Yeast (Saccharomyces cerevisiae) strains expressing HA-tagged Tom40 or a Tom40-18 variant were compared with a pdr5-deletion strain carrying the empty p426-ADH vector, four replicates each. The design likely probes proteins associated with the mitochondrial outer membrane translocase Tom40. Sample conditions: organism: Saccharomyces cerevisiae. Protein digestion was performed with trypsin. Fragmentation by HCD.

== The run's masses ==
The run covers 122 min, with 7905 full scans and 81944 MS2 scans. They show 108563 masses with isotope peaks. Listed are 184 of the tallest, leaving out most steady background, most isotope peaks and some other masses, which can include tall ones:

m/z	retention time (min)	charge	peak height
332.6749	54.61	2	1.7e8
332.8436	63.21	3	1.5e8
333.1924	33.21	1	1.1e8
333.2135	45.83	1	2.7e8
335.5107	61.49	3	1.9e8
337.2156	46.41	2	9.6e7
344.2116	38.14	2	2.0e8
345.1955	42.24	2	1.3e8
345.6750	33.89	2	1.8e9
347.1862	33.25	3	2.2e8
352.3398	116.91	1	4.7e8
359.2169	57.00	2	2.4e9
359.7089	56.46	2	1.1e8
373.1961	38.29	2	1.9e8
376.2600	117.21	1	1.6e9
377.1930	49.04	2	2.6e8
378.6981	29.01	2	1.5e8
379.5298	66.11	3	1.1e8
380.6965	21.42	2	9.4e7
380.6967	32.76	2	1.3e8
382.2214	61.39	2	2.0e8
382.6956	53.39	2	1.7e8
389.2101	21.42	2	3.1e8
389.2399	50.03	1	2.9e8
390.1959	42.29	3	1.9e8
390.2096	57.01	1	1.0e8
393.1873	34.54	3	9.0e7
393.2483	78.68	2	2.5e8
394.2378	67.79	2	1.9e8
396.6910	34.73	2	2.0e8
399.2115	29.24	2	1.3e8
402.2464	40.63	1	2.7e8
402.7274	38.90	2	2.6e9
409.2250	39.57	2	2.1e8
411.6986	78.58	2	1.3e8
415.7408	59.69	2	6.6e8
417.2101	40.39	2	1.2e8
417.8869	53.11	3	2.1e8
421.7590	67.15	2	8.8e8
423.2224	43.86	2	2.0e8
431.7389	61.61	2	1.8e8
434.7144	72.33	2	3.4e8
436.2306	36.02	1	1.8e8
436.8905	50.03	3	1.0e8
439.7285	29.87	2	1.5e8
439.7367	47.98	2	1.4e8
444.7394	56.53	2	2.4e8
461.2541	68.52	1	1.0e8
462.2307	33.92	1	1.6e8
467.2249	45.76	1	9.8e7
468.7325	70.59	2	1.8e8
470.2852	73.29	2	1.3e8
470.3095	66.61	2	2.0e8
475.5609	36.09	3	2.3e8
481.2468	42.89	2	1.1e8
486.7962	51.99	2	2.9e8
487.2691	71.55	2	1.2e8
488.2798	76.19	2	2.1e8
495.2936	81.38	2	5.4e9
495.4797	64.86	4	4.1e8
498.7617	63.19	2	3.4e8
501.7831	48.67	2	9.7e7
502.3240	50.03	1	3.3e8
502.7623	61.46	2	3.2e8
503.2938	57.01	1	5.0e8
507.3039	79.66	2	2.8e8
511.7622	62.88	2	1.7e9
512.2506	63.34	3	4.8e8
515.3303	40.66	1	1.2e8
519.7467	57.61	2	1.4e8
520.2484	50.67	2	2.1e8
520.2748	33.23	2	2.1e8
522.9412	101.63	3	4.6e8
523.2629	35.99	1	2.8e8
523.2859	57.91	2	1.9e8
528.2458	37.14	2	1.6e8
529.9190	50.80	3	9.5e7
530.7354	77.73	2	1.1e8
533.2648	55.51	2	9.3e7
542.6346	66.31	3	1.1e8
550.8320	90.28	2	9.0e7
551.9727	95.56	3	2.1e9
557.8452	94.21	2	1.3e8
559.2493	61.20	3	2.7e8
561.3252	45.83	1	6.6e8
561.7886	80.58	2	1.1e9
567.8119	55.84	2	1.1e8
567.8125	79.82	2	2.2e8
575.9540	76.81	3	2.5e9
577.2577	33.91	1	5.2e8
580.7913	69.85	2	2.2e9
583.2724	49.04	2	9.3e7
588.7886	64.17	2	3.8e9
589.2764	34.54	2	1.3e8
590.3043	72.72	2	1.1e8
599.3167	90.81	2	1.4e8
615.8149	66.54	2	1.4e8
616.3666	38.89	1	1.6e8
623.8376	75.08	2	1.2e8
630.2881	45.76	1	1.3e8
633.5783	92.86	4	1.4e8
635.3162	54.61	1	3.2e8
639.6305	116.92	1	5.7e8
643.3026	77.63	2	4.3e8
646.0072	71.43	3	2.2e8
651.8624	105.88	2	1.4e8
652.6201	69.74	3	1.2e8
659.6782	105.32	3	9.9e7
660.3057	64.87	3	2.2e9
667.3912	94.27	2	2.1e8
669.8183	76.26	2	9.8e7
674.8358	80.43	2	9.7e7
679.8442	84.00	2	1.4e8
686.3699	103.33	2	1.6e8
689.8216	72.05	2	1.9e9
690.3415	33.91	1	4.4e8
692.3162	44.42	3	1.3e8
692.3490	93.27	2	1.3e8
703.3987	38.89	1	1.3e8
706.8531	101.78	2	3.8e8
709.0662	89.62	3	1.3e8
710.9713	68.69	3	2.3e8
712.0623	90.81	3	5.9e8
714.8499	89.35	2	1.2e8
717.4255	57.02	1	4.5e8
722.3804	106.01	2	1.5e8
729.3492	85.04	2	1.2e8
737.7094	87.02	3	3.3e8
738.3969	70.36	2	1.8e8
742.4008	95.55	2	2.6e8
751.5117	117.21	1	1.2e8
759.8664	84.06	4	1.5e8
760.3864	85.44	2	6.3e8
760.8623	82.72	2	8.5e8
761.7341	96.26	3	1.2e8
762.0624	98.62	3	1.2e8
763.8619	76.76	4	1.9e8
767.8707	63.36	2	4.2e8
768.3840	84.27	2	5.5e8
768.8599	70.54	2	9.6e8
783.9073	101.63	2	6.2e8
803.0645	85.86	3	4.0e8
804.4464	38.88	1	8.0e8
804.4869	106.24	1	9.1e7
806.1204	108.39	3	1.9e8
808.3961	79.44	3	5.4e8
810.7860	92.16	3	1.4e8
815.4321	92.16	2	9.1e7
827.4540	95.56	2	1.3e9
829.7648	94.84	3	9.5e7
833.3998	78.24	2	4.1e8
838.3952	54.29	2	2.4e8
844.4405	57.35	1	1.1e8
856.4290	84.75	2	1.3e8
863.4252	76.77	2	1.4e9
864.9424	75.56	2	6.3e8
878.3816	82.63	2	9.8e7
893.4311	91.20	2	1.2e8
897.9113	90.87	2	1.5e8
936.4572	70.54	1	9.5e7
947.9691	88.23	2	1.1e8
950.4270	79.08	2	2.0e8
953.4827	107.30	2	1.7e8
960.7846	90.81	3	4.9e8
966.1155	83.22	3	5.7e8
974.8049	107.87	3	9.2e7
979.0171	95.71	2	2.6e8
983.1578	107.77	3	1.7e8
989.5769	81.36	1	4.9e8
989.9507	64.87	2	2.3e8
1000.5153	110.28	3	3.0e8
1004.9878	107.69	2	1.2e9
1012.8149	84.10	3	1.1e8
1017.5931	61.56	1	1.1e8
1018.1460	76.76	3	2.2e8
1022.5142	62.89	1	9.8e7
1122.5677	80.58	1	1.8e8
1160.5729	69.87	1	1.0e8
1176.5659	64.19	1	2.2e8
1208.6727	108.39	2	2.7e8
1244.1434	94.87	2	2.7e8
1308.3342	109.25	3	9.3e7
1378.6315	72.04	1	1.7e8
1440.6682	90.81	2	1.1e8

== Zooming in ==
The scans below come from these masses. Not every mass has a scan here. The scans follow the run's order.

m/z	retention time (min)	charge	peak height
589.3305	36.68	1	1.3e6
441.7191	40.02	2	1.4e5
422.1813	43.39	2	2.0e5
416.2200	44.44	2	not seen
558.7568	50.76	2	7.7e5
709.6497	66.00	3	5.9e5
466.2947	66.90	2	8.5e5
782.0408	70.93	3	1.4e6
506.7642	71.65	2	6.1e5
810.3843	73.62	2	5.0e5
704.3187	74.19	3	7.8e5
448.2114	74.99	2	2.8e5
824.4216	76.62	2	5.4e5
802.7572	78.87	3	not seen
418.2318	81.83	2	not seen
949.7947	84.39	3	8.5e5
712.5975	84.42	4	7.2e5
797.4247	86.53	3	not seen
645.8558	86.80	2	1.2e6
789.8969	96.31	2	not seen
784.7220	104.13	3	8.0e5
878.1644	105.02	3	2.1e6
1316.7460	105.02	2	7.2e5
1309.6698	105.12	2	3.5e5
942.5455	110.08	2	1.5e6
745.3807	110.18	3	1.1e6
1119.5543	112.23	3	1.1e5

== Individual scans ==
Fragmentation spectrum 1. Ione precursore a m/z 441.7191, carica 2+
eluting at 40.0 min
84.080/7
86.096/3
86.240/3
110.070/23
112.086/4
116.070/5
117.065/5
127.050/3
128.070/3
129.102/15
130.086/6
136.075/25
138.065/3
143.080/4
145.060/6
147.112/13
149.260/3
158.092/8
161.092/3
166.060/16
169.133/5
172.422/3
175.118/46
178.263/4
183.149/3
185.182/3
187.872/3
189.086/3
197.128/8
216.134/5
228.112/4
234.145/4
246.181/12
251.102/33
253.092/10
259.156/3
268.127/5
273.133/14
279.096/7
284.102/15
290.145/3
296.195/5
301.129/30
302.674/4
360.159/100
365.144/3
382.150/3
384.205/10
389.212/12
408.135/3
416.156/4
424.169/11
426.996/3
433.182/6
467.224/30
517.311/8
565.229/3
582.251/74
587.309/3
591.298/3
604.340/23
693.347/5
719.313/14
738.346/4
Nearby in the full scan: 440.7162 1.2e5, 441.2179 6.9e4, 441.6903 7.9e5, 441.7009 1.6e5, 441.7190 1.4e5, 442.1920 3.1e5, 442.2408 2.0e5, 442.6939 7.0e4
Ions assigned:
175.118  y1
290.145  y2
389.212  y3
517.311  y4
259.156  y4++
604.340  y5
302.674  y5++
384.205  y6++
279.096  b2
158.092  y1-NH3
587.309  y5-NH3
251.102  a2
84.080  Imm-K-NH3
112.086  Imm-R-NH3
136.075  Imm-Y
What it could be:
  DYSKVDR [0.95]

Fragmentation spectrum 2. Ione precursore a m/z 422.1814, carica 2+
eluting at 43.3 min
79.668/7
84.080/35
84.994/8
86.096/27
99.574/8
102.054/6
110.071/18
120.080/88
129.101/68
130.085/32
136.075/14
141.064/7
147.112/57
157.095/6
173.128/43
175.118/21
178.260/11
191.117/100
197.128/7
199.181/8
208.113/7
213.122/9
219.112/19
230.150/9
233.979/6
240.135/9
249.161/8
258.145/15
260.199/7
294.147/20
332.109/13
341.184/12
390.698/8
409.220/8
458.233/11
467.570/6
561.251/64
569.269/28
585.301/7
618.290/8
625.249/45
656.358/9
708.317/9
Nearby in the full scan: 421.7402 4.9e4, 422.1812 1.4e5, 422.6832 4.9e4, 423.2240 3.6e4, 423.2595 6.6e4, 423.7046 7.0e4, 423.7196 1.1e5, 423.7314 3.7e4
Ions assigned:
147.112  y1
294.147  y2
625.249  y5
219.112  b2
129.101  y1-H2O
130.085  y1-NH3
230.150  y2-CH4SO
561.251  y5-CH4SO
708.317  y6-CH4SO
191.117  a2
332.109  int SDE
84.080  Imm-K-NH3
102.054  Imm-E
120.080  Imm-F
What it could be:
  AFSDEM[+15.9949]K [0.90]

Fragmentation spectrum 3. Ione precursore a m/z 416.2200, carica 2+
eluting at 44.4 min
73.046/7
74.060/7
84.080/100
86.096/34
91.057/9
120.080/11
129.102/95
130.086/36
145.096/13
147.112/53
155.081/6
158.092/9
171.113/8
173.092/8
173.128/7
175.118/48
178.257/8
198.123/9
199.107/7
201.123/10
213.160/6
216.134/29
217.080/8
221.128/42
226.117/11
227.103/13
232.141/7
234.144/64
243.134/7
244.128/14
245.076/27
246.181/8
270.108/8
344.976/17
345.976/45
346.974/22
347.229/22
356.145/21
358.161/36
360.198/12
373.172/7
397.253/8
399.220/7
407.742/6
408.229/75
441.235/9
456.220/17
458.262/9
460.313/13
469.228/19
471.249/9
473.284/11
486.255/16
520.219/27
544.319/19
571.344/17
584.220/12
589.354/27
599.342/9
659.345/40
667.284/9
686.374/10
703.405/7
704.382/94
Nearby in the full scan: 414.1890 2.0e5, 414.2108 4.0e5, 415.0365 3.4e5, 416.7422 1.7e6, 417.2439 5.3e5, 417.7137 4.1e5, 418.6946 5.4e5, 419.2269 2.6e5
Ions assigned:
175.118  y1
232.141  y2
360.198  y3
473.284  y4
544.319  y5
659.345  y6
173.092  b2
158.092  y1-NH3
155.081  b2-H2O
270.108  b3-H2O
145.096  a2
74.060  Imm-T
86.096  Imm-L/I
What it could be:
  ATDALQGR [0.99]

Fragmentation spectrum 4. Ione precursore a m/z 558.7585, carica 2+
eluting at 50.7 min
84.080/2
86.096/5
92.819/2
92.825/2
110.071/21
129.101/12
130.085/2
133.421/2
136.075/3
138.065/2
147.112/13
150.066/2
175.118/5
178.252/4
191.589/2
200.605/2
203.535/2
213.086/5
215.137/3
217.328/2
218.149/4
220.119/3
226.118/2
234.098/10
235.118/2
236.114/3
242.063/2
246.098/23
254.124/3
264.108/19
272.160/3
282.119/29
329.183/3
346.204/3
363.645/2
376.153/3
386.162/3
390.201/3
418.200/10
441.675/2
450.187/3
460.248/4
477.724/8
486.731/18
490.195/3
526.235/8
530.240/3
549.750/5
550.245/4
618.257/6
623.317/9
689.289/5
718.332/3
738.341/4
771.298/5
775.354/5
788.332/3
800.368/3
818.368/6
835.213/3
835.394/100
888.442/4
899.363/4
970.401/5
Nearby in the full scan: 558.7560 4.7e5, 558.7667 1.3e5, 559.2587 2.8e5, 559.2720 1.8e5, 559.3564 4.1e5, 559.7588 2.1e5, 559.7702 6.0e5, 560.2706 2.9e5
Ions assigned:
147.112  y1
218.149  y2
346.204  y3
835.394  y7
418.200  y7++
486.731  y8++
530.240  y9++
282.119  b3
771.298  b7
386.162  b7++
899.363  b8
450.187  b8++
970.401  b9
129.101  y1-H2O
130.085  y1-NH3
329.183  y3-NH3
818.368  y7-NH3
477.724  y8-H2O++
264.108  b3-H2O
441.675  b8-NH3++
254.124  a3
549.750  precursor-H2O++
550.245  precursor-NH3++
490.195  int C[+71.0371]LDS
84.080  Imm-K-NH3
86.096  Imm-L/I
110.071  Imm-H
What it could be:
  GSHC[+71.0371]LDSQAK [0.65]
  GHSC[+71.0371]LDSQAK [0.10]
These differ by one swap of neighbours.

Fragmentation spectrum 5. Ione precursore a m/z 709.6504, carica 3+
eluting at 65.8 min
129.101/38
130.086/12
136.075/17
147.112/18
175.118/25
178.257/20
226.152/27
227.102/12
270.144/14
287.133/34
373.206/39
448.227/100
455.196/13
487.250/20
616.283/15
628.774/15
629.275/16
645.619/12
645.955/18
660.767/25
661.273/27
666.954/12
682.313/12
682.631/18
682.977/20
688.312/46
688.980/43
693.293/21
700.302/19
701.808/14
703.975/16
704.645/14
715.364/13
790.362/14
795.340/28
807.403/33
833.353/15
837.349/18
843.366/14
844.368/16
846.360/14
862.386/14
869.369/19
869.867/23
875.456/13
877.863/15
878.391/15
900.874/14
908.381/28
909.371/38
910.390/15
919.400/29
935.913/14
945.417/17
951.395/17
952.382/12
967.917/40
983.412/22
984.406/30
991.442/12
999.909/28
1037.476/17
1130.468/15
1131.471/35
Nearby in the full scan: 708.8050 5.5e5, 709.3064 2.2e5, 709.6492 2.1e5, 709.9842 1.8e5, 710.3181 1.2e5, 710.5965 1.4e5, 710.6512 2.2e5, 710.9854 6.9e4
Ions assigned:
147.112  y1
373.206  y3
487.250  y4
616.283  y5
715.364  y6
862.386  y7
660.767  y10++
900.874  y14++
951.395  y15++
999.909  y16++
226.152  b2
807.403  b7
877.863  b14++
129.101  y1-H2O
130.086  y1-NH3
844.368  y7-H2O
991.442  y8-H2O
628.774  y10-CH4SO++
967.917  y16-CH4SO++
790.362  b7-NH3
869.369  b14-NH3++
688.312  precursor-CH4SO+++
703.975  precursor-NH3+++
270.144  int PTA
629.275  y10-CH4SO++ iso1
661.273  y10++ iso1
869.867  b14-NH3++ iso1
What it could be:
  KPTAFFDC[+71.0371]HM[+15.9949]M[+15.9949]VENPEK [0.90]

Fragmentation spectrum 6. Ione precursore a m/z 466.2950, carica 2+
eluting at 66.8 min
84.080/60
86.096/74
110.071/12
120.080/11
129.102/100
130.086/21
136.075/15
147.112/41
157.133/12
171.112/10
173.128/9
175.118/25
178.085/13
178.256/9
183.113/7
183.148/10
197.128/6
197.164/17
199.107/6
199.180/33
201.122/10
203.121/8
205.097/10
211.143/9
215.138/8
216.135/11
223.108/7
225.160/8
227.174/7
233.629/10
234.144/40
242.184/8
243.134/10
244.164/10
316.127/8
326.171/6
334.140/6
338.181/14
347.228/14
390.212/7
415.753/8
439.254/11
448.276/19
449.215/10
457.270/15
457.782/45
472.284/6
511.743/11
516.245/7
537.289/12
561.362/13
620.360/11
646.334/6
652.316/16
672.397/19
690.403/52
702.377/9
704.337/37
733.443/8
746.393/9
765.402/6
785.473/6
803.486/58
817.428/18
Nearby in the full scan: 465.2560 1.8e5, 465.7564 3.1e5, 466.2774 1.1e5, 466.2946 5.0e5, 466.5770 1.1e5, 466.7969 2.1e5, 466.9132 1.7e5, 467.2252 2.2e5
Ions assigned:
147.112  y1
234.144  y2
347.228  y3
448.276  y4
561.362  y5
690.403  y6
803.486  y7
242.184  b2
785.473  b7
129.102  y1-H2O
130.086  y1-NH3
216.135  y2-H2O
672.397  y6-H2O
225.160  b2-NH3
457.782  precursor-NH3++
84.080  Imm-K-NH3
86.096  Imm-L/I
What it could be:
  KLEITLSK [0.99]

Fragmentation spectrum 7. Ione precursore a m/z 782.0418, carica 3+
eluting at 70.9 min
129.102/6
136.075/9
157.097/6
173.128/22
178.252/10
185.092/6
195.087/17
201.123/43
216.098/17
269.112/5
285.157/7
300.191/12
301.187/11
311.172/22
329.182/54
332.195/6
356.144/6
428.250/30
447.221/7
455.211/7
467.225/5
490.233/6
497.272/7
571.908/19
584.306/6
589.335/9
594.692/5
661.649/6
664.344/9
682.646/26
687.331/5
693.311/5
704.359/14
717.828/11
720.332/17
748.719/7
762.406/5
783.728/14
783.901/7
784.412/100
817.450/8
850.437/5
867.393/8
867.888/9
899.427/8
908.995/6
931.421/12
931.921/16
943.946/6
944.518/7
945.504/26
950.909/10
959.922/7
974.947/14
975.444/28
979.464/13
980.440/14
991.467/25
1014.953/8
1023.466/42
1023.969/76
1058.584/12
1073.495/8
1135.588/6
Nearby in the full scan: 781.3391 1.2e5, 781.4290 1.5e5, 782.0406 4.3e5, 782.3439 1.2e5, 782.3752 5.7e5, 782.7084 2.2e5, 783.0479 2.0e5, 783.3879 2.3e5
Ions assigned: no assignments
What it could be: no reliable match

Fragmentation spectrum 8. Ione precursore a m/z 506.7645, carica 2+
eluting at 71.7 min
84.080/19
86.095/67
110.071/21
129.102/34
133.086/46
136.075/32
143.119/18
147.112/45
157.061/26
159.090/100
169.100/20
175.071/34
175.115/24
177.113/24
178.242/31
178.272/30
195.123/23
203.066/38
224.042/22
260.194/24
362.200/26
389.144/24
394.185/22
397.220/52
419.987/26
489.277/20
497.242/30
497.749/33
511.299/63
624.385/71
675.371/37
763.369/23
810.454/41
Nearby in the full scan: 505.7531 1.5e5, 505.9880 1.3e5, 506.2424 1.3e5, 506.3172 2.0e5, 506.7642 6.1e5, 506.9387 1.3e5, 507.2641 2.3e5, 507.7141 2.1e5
Ions assigned:
147.112  y1
260.194  y2
511.299  y4
624.385  y5
810.454  y6
203.066  b2
389.144  b3
129.102  y1-H2O
397.220  y6-NH3++
175.071  a2
497.749  precursor-H2O++
84.080  Imm-K-NH3
86.095  Imm-L/I
110.071  Imm-H
159.090  Imm-W
What it could be:
  SDWINHLK [0.99]

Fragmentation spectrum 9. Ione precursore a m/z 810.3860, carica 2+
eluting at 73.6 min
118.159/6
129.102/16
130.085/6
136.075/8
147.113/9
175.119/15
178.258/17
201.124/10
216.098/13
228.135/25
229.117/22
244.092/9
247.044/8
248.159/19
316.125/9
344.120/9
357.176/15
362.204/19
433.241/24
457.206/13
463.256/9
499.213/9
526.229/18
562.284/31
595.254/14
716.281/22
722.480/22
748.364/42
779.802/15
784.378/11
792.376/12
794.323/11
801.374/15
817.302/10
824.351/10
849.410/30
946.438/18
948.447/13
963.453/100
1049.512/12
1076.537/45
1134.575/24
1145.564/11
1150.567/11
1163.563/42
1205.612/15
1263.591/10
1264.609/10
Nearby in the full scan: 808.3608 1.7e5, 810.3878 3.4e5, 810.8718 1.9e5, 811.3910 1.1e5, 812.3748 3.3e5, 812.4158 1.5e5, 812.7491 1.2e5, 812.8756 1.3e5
Ions assigned:
147.113  y1
248.159  y2
362.204  y3
433.241  y4
562.284  y5
748.364  y6
849.410  y7
963.453  y8
1076.537  y9
1163.563  y10
229.117  b2
457.206  b4
129.102  y1-H2O
130.085  y1-NH3
1145.564  y10-H2O
526.229  b5-H2O
201.124  a2
801.374  precursor-H2O++
216.098  int NT
228.135  int IN
316.125  int NNS
344.120  int DNN
What it could be:
  IDNNSINTWEANTK [0.99]

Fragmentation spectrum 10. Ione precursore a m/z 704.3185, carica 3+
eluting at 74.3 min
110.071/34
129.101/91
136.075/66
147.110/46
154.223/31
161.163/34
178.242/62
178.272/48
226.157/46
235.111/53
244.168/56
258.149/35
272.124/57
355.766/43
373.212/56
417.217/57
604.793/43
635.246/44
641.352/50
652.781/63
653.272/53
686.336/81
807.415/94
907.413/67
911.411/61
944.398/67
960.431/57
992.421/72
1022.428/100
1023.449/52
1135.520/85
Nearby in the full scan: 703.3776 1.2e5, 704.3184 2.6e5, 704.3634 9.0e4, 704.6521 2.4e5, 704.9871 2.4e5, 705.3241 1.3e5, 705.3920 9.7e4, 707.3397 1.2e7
Relative to scan 5, this peptide measures about 16.00 Da lighter. The peaks in common include scan 5's b2, b7 and y3. Shifted by that mass, divided by the ion's charge: scan 5's y10++ to 652.781.
Ions assigned:
373.212  y3
652.781  y10++
226.157  b2
807.415  b7
258.149  y2-H2O
417.217  int PTAF
110.071  Imm-H
What it could be:
  KPTAFFDC[+71.0371]HMM[+15.9949]VENPEK [0.50]
  KPTAFFDC[+71.0371]HM[+15.9949]MVENPEK [0.40]
Too few site-determining ions to place the modification firmly.

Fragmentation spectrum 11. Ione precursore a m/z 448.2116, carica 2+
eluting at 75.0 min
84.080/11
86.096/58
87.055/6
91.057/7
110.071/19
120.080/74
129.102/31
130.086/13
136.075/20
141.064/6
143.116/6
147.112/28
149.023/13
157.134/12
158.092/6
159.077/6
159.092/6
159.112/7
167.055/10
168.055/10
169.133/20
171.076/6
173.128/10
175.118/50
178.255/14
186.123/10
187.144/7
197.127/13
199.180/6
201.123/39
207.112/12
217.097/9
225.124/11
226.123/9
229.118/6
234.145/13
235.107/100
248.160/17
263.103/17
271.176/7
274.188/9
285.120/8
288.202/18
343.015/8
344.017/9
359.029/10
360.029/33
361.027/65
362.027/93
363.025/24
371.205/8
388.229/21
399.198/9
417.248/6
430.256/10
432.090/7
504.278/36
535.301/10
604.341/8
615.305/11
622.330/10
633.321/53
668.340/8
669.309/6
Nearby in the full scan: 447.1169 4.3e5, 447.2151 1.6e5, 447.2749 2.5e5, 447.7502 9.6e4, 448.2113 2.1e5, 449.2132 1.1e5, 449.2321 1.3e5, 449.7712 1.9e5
Ions assigned:
175.118  y1
288.202  y2
417.248  y3
504.278  y4
633.321  y5
263.103  b2
158.092  y1-NH3
271.176  y2-NH3
615.305  y5-H2O
235.107  a2
86.096  Imm-L/I
120.080  Imm-F
What it could be:
  DFESELR [0.98]

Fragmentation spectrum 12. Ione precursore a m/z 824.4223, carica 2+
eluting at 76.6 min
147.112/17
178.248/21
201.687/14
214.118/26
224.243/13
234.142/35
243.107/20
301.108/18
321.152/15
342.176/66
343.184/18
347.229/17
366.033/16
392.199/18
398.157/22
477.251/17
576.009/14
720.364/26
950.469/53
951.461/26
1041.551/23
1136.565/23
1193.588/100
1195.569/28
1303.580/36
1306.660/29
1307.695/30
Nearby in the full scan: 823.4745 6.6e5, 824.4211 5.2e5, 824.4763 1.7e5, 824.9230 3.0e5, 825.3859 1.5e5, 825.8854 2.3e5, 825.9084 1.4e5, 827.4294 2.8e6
Ions assigned:
147.112  y1
392.199  y3
720.364  y6
950.469  y8
1136.565  y10
1193.588  y11
1306.660  y12
214.118  b2
342.176  b3
243.107  int NQ
What it could be:
  VNQIGSVTESLQAC[+71.0371]K [0.80]
  VNQIGSVTESIQAC[+71.0371]K [0.10]
I/L variants: identical fragment masses.

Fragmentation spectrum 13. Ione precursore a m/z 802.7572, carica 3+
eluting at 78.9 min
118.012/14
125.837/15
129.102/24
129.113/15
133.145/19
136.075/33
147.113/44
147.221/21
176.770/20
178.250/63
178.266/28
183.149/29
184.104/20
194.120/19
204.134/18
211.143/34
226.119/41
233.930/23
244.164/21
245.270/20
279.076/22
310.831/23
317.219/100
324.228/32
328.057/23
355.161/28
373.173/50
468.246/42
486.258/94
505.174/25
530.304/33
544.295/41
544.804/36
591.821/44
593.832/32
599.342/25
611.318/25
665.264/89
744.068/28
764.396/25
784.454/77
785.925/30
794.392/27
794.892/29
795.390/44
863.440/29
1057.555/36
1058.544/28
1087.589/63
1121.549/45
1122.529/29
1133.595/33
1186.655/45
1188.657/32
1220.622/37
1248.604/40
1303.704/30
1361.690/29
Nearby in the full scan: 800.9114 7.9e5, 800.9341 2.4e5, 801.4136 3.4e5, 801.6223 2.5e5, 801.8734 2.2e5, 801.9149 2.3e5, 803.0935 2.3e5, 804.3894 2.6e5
Ions assigned:
147.113  y1
1121.549  y10
211.143  b2
324.228  b3
1087.589  b12
544.295  b12++
1186.655  b13
593.832  b13++
129.102  y1-H2O
183.149  a2
What it could be:
  LPLVGGHEGAGVVVGM[+15.9949]GENVKGWK [0.90]

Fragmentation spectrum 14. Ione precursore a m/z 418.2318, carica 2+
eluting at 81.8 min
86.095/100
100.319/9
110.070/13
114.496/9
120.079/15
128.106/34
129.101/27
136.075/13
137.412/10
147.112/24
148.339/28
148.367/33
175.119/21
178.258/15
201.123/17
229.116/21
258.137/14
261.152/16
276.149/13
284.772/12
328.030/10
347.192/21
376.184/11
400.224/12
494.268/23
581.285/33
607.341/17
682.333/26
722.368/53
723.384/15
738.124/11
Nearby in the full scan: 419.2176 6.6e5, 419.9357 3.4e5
Ions assigned:
147.112  y1
347.192  y3
607.341  y5
722.368  y6
229.116  b2
129.101  y1-H2O
201.123  a2
376.184  int DLF
86.095  Imm-L/I
120.079  Imm-F
What it could be:
  IDLFAEK [0.98]

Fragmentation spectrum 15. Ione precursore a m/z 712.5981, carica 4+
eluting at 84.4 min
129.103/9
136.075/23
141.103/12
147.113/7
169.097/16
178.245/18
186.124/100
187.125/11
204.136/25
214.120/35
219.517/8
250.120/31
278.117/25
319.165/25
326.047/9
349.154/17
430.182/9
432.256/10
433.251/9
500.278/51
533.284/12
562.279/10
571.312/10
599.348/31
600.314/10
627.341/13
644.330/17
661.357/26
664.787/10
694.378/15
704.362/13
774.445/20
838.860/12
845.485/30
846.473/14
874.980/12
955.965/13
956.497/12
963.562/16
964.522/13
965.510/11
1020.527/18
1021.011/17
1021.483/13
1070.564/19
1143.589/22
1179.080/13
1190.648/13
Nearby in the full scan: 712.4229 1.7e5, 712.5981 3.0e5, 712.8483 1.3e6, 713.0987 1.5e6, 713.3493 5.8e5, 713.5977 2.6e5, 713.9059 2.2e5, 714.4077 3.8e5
Ions assigned:
147.113  y1
204.136  y2
319.165  y3
432.256  y4
533.284  y5
661.357  y6
774.445  y7
845.485  y8
955.965  y17++
1143.589  y20++
1179.080  y21++
214.120  b2
129.103  y1-H2O
644.330  y6-NH3
186.124  a2
349.154  int NYA
136.075  Imm-Y
187.125  a2 iso1
What it could be:
  NVNYAFVEYHQSHDANIALQTLN[+0.9840]GK [0.90]

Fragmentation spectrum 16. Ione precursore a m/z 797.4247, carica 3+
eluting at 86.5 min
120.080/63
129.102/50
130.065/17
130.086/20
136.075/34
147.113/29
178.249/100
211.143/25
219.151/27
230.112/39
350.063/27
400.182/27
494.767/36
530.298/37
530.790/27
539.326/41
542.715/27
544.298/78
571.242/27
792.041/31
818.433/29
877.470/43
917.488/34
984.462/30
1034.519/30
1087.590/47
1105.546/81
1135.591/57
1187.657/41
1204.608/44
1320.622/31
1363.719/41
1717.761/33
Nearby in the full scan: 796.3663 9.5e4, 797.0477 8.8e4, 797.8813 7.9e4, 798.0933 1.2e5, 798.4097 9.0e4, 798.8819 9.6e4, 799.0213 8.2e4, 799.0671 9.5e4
Compared with scan 13, the neutral mass is about 16.00 Da lighter. Recurring here: that scan's b2, b12, b12++ and y1. Shifted by that mass: scan 13's y10 to 1105.546.
Ions assigned:
147.113  y1
917.488  y8
1105.546  y10
1204.608  y11
211.143  b2
494.767  b11++
1087.590  b12
544.298  b12++
129.102  y1-H2O
130.086  y1-NH3
400.182  int GENV
What it could be:
  LPLVGGHEGAGVVVGMGENVKGWK [0.90]

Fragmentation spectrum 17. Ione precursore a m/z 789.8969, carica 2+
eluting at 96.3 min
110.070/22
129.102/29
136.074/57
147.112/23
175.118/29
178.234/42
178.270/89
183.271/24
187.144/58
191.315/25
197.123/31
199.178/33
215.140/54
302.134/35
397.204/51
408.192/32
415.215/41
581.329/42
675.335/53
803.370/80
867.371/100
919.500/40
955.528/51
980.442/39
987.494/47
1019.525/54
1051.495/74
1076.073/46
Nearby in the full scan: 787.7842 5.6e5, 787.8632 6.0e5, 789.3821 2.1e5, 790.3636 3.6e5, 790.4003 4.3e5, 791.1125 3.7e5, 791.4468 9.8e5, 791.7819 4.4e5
Ions assigned:
147.112  y1
408.192  y4
867.371  y9
980.442  y10
1051.495  y11
302.134  b3
415.215  b4
129.102  y1-H2O
803.370  y9-CH4SO
987.494  y11-CH4SO
397.204  b4-H2O
581.329  b6-H2O
What it could be:
  EATILALGAMAEGGM[+15.9949]K [0.80]
  EATILALGAM[+15.9949]AEGGMK [0.05]
Too few site-determining ions to place the modification firmly.

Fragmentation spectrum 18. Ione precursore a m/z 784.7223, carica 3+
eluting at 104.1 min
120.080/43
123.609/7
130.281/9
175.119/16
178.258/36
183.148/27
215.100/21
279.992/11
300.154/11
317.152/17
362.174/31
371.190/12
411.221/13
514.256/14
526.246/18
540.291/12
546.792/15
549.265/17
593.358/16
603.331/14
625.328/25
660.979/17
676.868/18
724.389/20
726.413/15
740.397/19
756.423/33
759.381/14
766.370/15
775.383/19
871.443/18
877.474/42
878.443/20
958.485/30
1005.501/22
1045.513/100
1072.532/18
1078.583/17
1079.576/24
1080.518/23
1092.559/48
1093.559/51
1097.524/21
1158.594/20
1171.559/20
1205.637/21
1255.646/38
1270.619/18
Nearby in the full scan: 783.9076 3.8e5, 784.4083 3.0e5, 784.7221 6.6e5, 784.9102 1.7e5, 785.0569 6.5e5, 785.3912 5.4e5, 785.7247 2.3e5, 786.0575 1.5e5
Ions assigned:
411.221  y3
526.246  y4
625.328  y5
724.389  y6
871.443  y7
958.485  y8
1045.513  y9
1158.594  y10
1255.646  y11
514.256  y9-H2O++
120.080  Imm-F
What it could be:
  QSKGNFFSSNPISSFVVDTYK [0.90]

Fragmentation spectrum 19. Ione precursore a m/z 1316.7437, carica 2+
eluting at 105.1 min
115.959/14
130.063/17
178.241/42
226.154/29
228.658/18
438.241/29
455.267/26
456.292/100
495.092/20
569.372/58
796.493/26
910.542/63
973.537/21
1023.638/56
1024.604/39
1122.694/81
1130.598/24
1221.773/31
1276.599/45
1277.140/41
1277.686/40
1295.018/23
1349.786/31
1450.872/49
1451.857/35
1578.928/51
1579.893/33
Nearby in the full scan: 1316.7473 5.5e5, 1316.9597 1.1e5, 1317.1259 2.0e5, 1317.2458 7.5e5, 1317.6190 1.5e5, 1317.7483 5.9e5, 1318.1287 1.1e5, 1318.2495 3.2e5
Ions assigned:
456.292  y4
569.372  y5
796.493  y8
910.542  y9
1023.638  y10
1122.694  y11
1221.773  y12
1450.872  y14
1578.928  y15
455.267  b5
438.241  b5-NH3
What it could be:
  AVGNIVTGNDLQTQVVINAGVLPALR [0.90]

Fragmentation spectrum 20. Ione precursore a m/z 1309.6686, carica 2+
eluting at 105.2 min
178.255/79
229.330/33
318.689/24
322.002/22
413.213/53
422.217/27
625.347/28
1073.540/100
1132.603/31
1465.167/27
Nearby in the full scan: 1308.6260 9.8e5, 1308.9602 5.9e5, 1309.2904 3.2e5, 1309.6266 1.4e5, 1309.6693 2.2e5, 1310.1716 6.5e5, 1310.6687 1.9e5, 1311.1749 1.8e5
Ions assigned:
625.347  y5
1073.540  y9
413.213  b5
What it could be:
  AGANVIVAGTSVFTAADPHDVISFMK [0.60]

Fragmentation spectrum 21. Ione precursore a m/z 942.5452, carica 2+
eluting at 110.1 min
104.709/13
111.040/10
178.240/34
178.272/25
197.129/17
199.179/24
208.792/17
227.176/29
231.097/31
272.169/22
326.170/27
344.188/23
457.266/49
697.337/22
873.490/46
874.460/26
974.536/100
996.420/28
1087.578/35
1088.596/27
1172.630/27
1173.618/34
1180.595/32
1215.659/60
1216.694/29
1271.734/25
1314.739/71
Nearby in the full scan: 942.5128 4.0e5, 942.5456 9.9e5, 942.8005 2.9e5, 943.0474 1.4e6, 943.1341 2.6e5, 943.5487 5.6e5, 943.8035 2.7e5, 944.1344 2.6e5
Ions assigned:
873.490  y7
974.536  y8
1215.659  y10
1314.739  y11
227.176  b2
457.266  b4
199.179  a2
231.097  int TE
What it could be:
  LLTEIVQITGWEQLLK [0.90]

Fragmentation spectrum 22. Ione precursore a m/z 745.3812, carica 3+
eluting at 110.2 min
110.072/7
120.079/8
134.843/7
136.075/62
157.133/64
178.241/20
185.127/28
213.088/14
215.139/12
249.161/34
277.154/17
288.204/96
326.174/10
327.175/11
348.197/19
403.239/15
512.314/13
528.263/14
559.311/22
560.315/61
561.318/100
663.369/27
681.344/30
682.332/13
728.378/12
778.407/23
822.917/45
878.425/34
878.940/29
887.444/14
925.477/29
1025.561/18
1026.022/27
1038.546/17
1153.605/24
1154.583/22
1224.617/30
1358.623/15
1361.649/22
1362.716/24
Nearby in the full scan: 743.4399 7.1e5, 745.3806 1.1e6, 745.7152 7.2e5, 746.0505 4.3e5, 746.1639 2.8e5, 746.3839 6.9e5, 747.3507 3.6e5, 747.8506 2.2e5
Ions assigned:
288.204  y2
663.369  y5
778.407  y6
925.477  y7
1038.546  y8
1153.605  y9
1224.617  y10
681.344  y11++
822.917  y13++
887.444  y14++
185.127  b2
348.197  b3
878.425  y14-H2O++
157.133  a2
249.161  int LY-CO
277.154  int LY
110.072  Imm-H
120.079  Imm-F
136.075  Imm-Y
What it could be:
  ALYLEPWHADIFDFIDIR [0.99]

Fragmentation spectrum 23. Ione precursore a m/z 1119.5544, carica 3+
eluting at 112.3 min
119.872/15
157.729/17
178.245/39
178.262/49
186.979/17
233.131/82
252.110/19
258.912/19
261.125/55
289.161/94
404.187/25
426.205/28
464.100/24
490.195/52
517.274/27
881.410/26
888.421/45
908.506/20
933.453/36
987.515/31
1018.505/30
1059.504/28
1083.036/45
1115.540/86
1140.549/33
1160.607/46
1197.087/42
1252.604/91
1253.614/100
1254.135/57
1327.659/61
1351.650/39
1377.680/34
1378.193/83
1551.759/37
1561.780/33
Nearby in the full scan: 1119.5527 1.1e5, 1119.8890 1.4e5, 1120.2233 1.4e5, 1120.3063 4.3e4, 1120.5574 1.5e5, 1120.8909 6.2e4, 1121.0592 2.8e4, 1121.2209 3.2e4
Ions assigned:
289.161  y2
404.187  y3
517.274  y4
888.421  y7
1115.540  y9
1252.604  y10
1351.650  y11
1551.759  y13
933.453  y16++
1018.505  y18++
1083.036  y19++
1140.549  y20++
1197.087  y21++
1253.614  y22++
1377.680  y24++
261.125  b2
490.195  b4
233.131  a2
252.110  int HN
1378.193  y24++ iso1
What it could be:
  M[+15.9949]LNDLTFLLDEGLSNLAEVHNIQNELDNR [0.99]

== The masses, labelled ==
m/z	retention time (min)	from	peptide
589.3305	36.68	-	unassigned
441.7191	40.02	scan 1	DYSKVDR
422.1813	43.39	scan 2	AFSDEM[+15.9949]K
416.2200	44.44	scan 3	ATDALQGR
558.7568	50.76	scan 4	GSHC[+71.0371]LDSQAK (uncertain)
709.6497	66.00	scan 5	KPTAFFDC[+71.0371]HM[+15.9949]M[+15.9949]VENPEK
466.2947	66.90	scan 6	KLEITLSK
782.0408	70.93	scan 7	unassigned
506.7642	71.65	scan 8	SDWINHLK
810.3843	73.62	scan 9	IDNNSINTWEANTK
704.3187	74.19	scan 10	KPTAFFDC[+71.0371]HMM[+15.9949]VENPEK (site uncertain)
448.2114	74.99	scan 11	DFESELR
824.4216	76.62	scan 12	VNQIGSVTESLQAC[+71.0371]K (I or L uncertain)
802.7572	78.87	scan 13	LPLVGGHEGAGVVVGM[+15.9949]GENVKGWK
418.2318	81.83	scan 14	IDLFAEK
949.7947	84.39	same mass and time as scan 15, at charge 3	NVNYAFVEYHQSHDANIALQTLN[+0.9840]GK
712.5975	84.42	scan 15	NVNYAFVEYHQSHDANIALQTLN[+0.9840]GK
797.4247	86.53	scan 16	LPLVGGHEGAGVVVGMGENVKGWK
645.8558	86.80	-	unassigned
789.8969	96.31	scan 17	EATILALGAMAEGGM[+15.9949]K (site uncertain)
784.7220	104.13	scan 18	QSKGNFFSSNPISSFVVDTYK
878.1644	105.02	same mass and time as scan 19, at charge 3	AVGNIVTGNDLQTQVVINAGVLPALR
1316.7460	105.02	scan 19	AVGNIVTGNDLQTQVVINAGVLPALR
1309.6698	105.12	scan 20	AGANVIVAGTSVFTAADPHDVISFMK (uncertain)
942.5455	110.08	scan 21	LLTEIVQITGWEQLLK
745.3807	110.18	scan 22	ALYLEPWHADIFDFIDIR
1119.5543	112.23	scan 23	M[+15.9949]LNDLTFLLDEGLSNLAEVHNIQNELDNR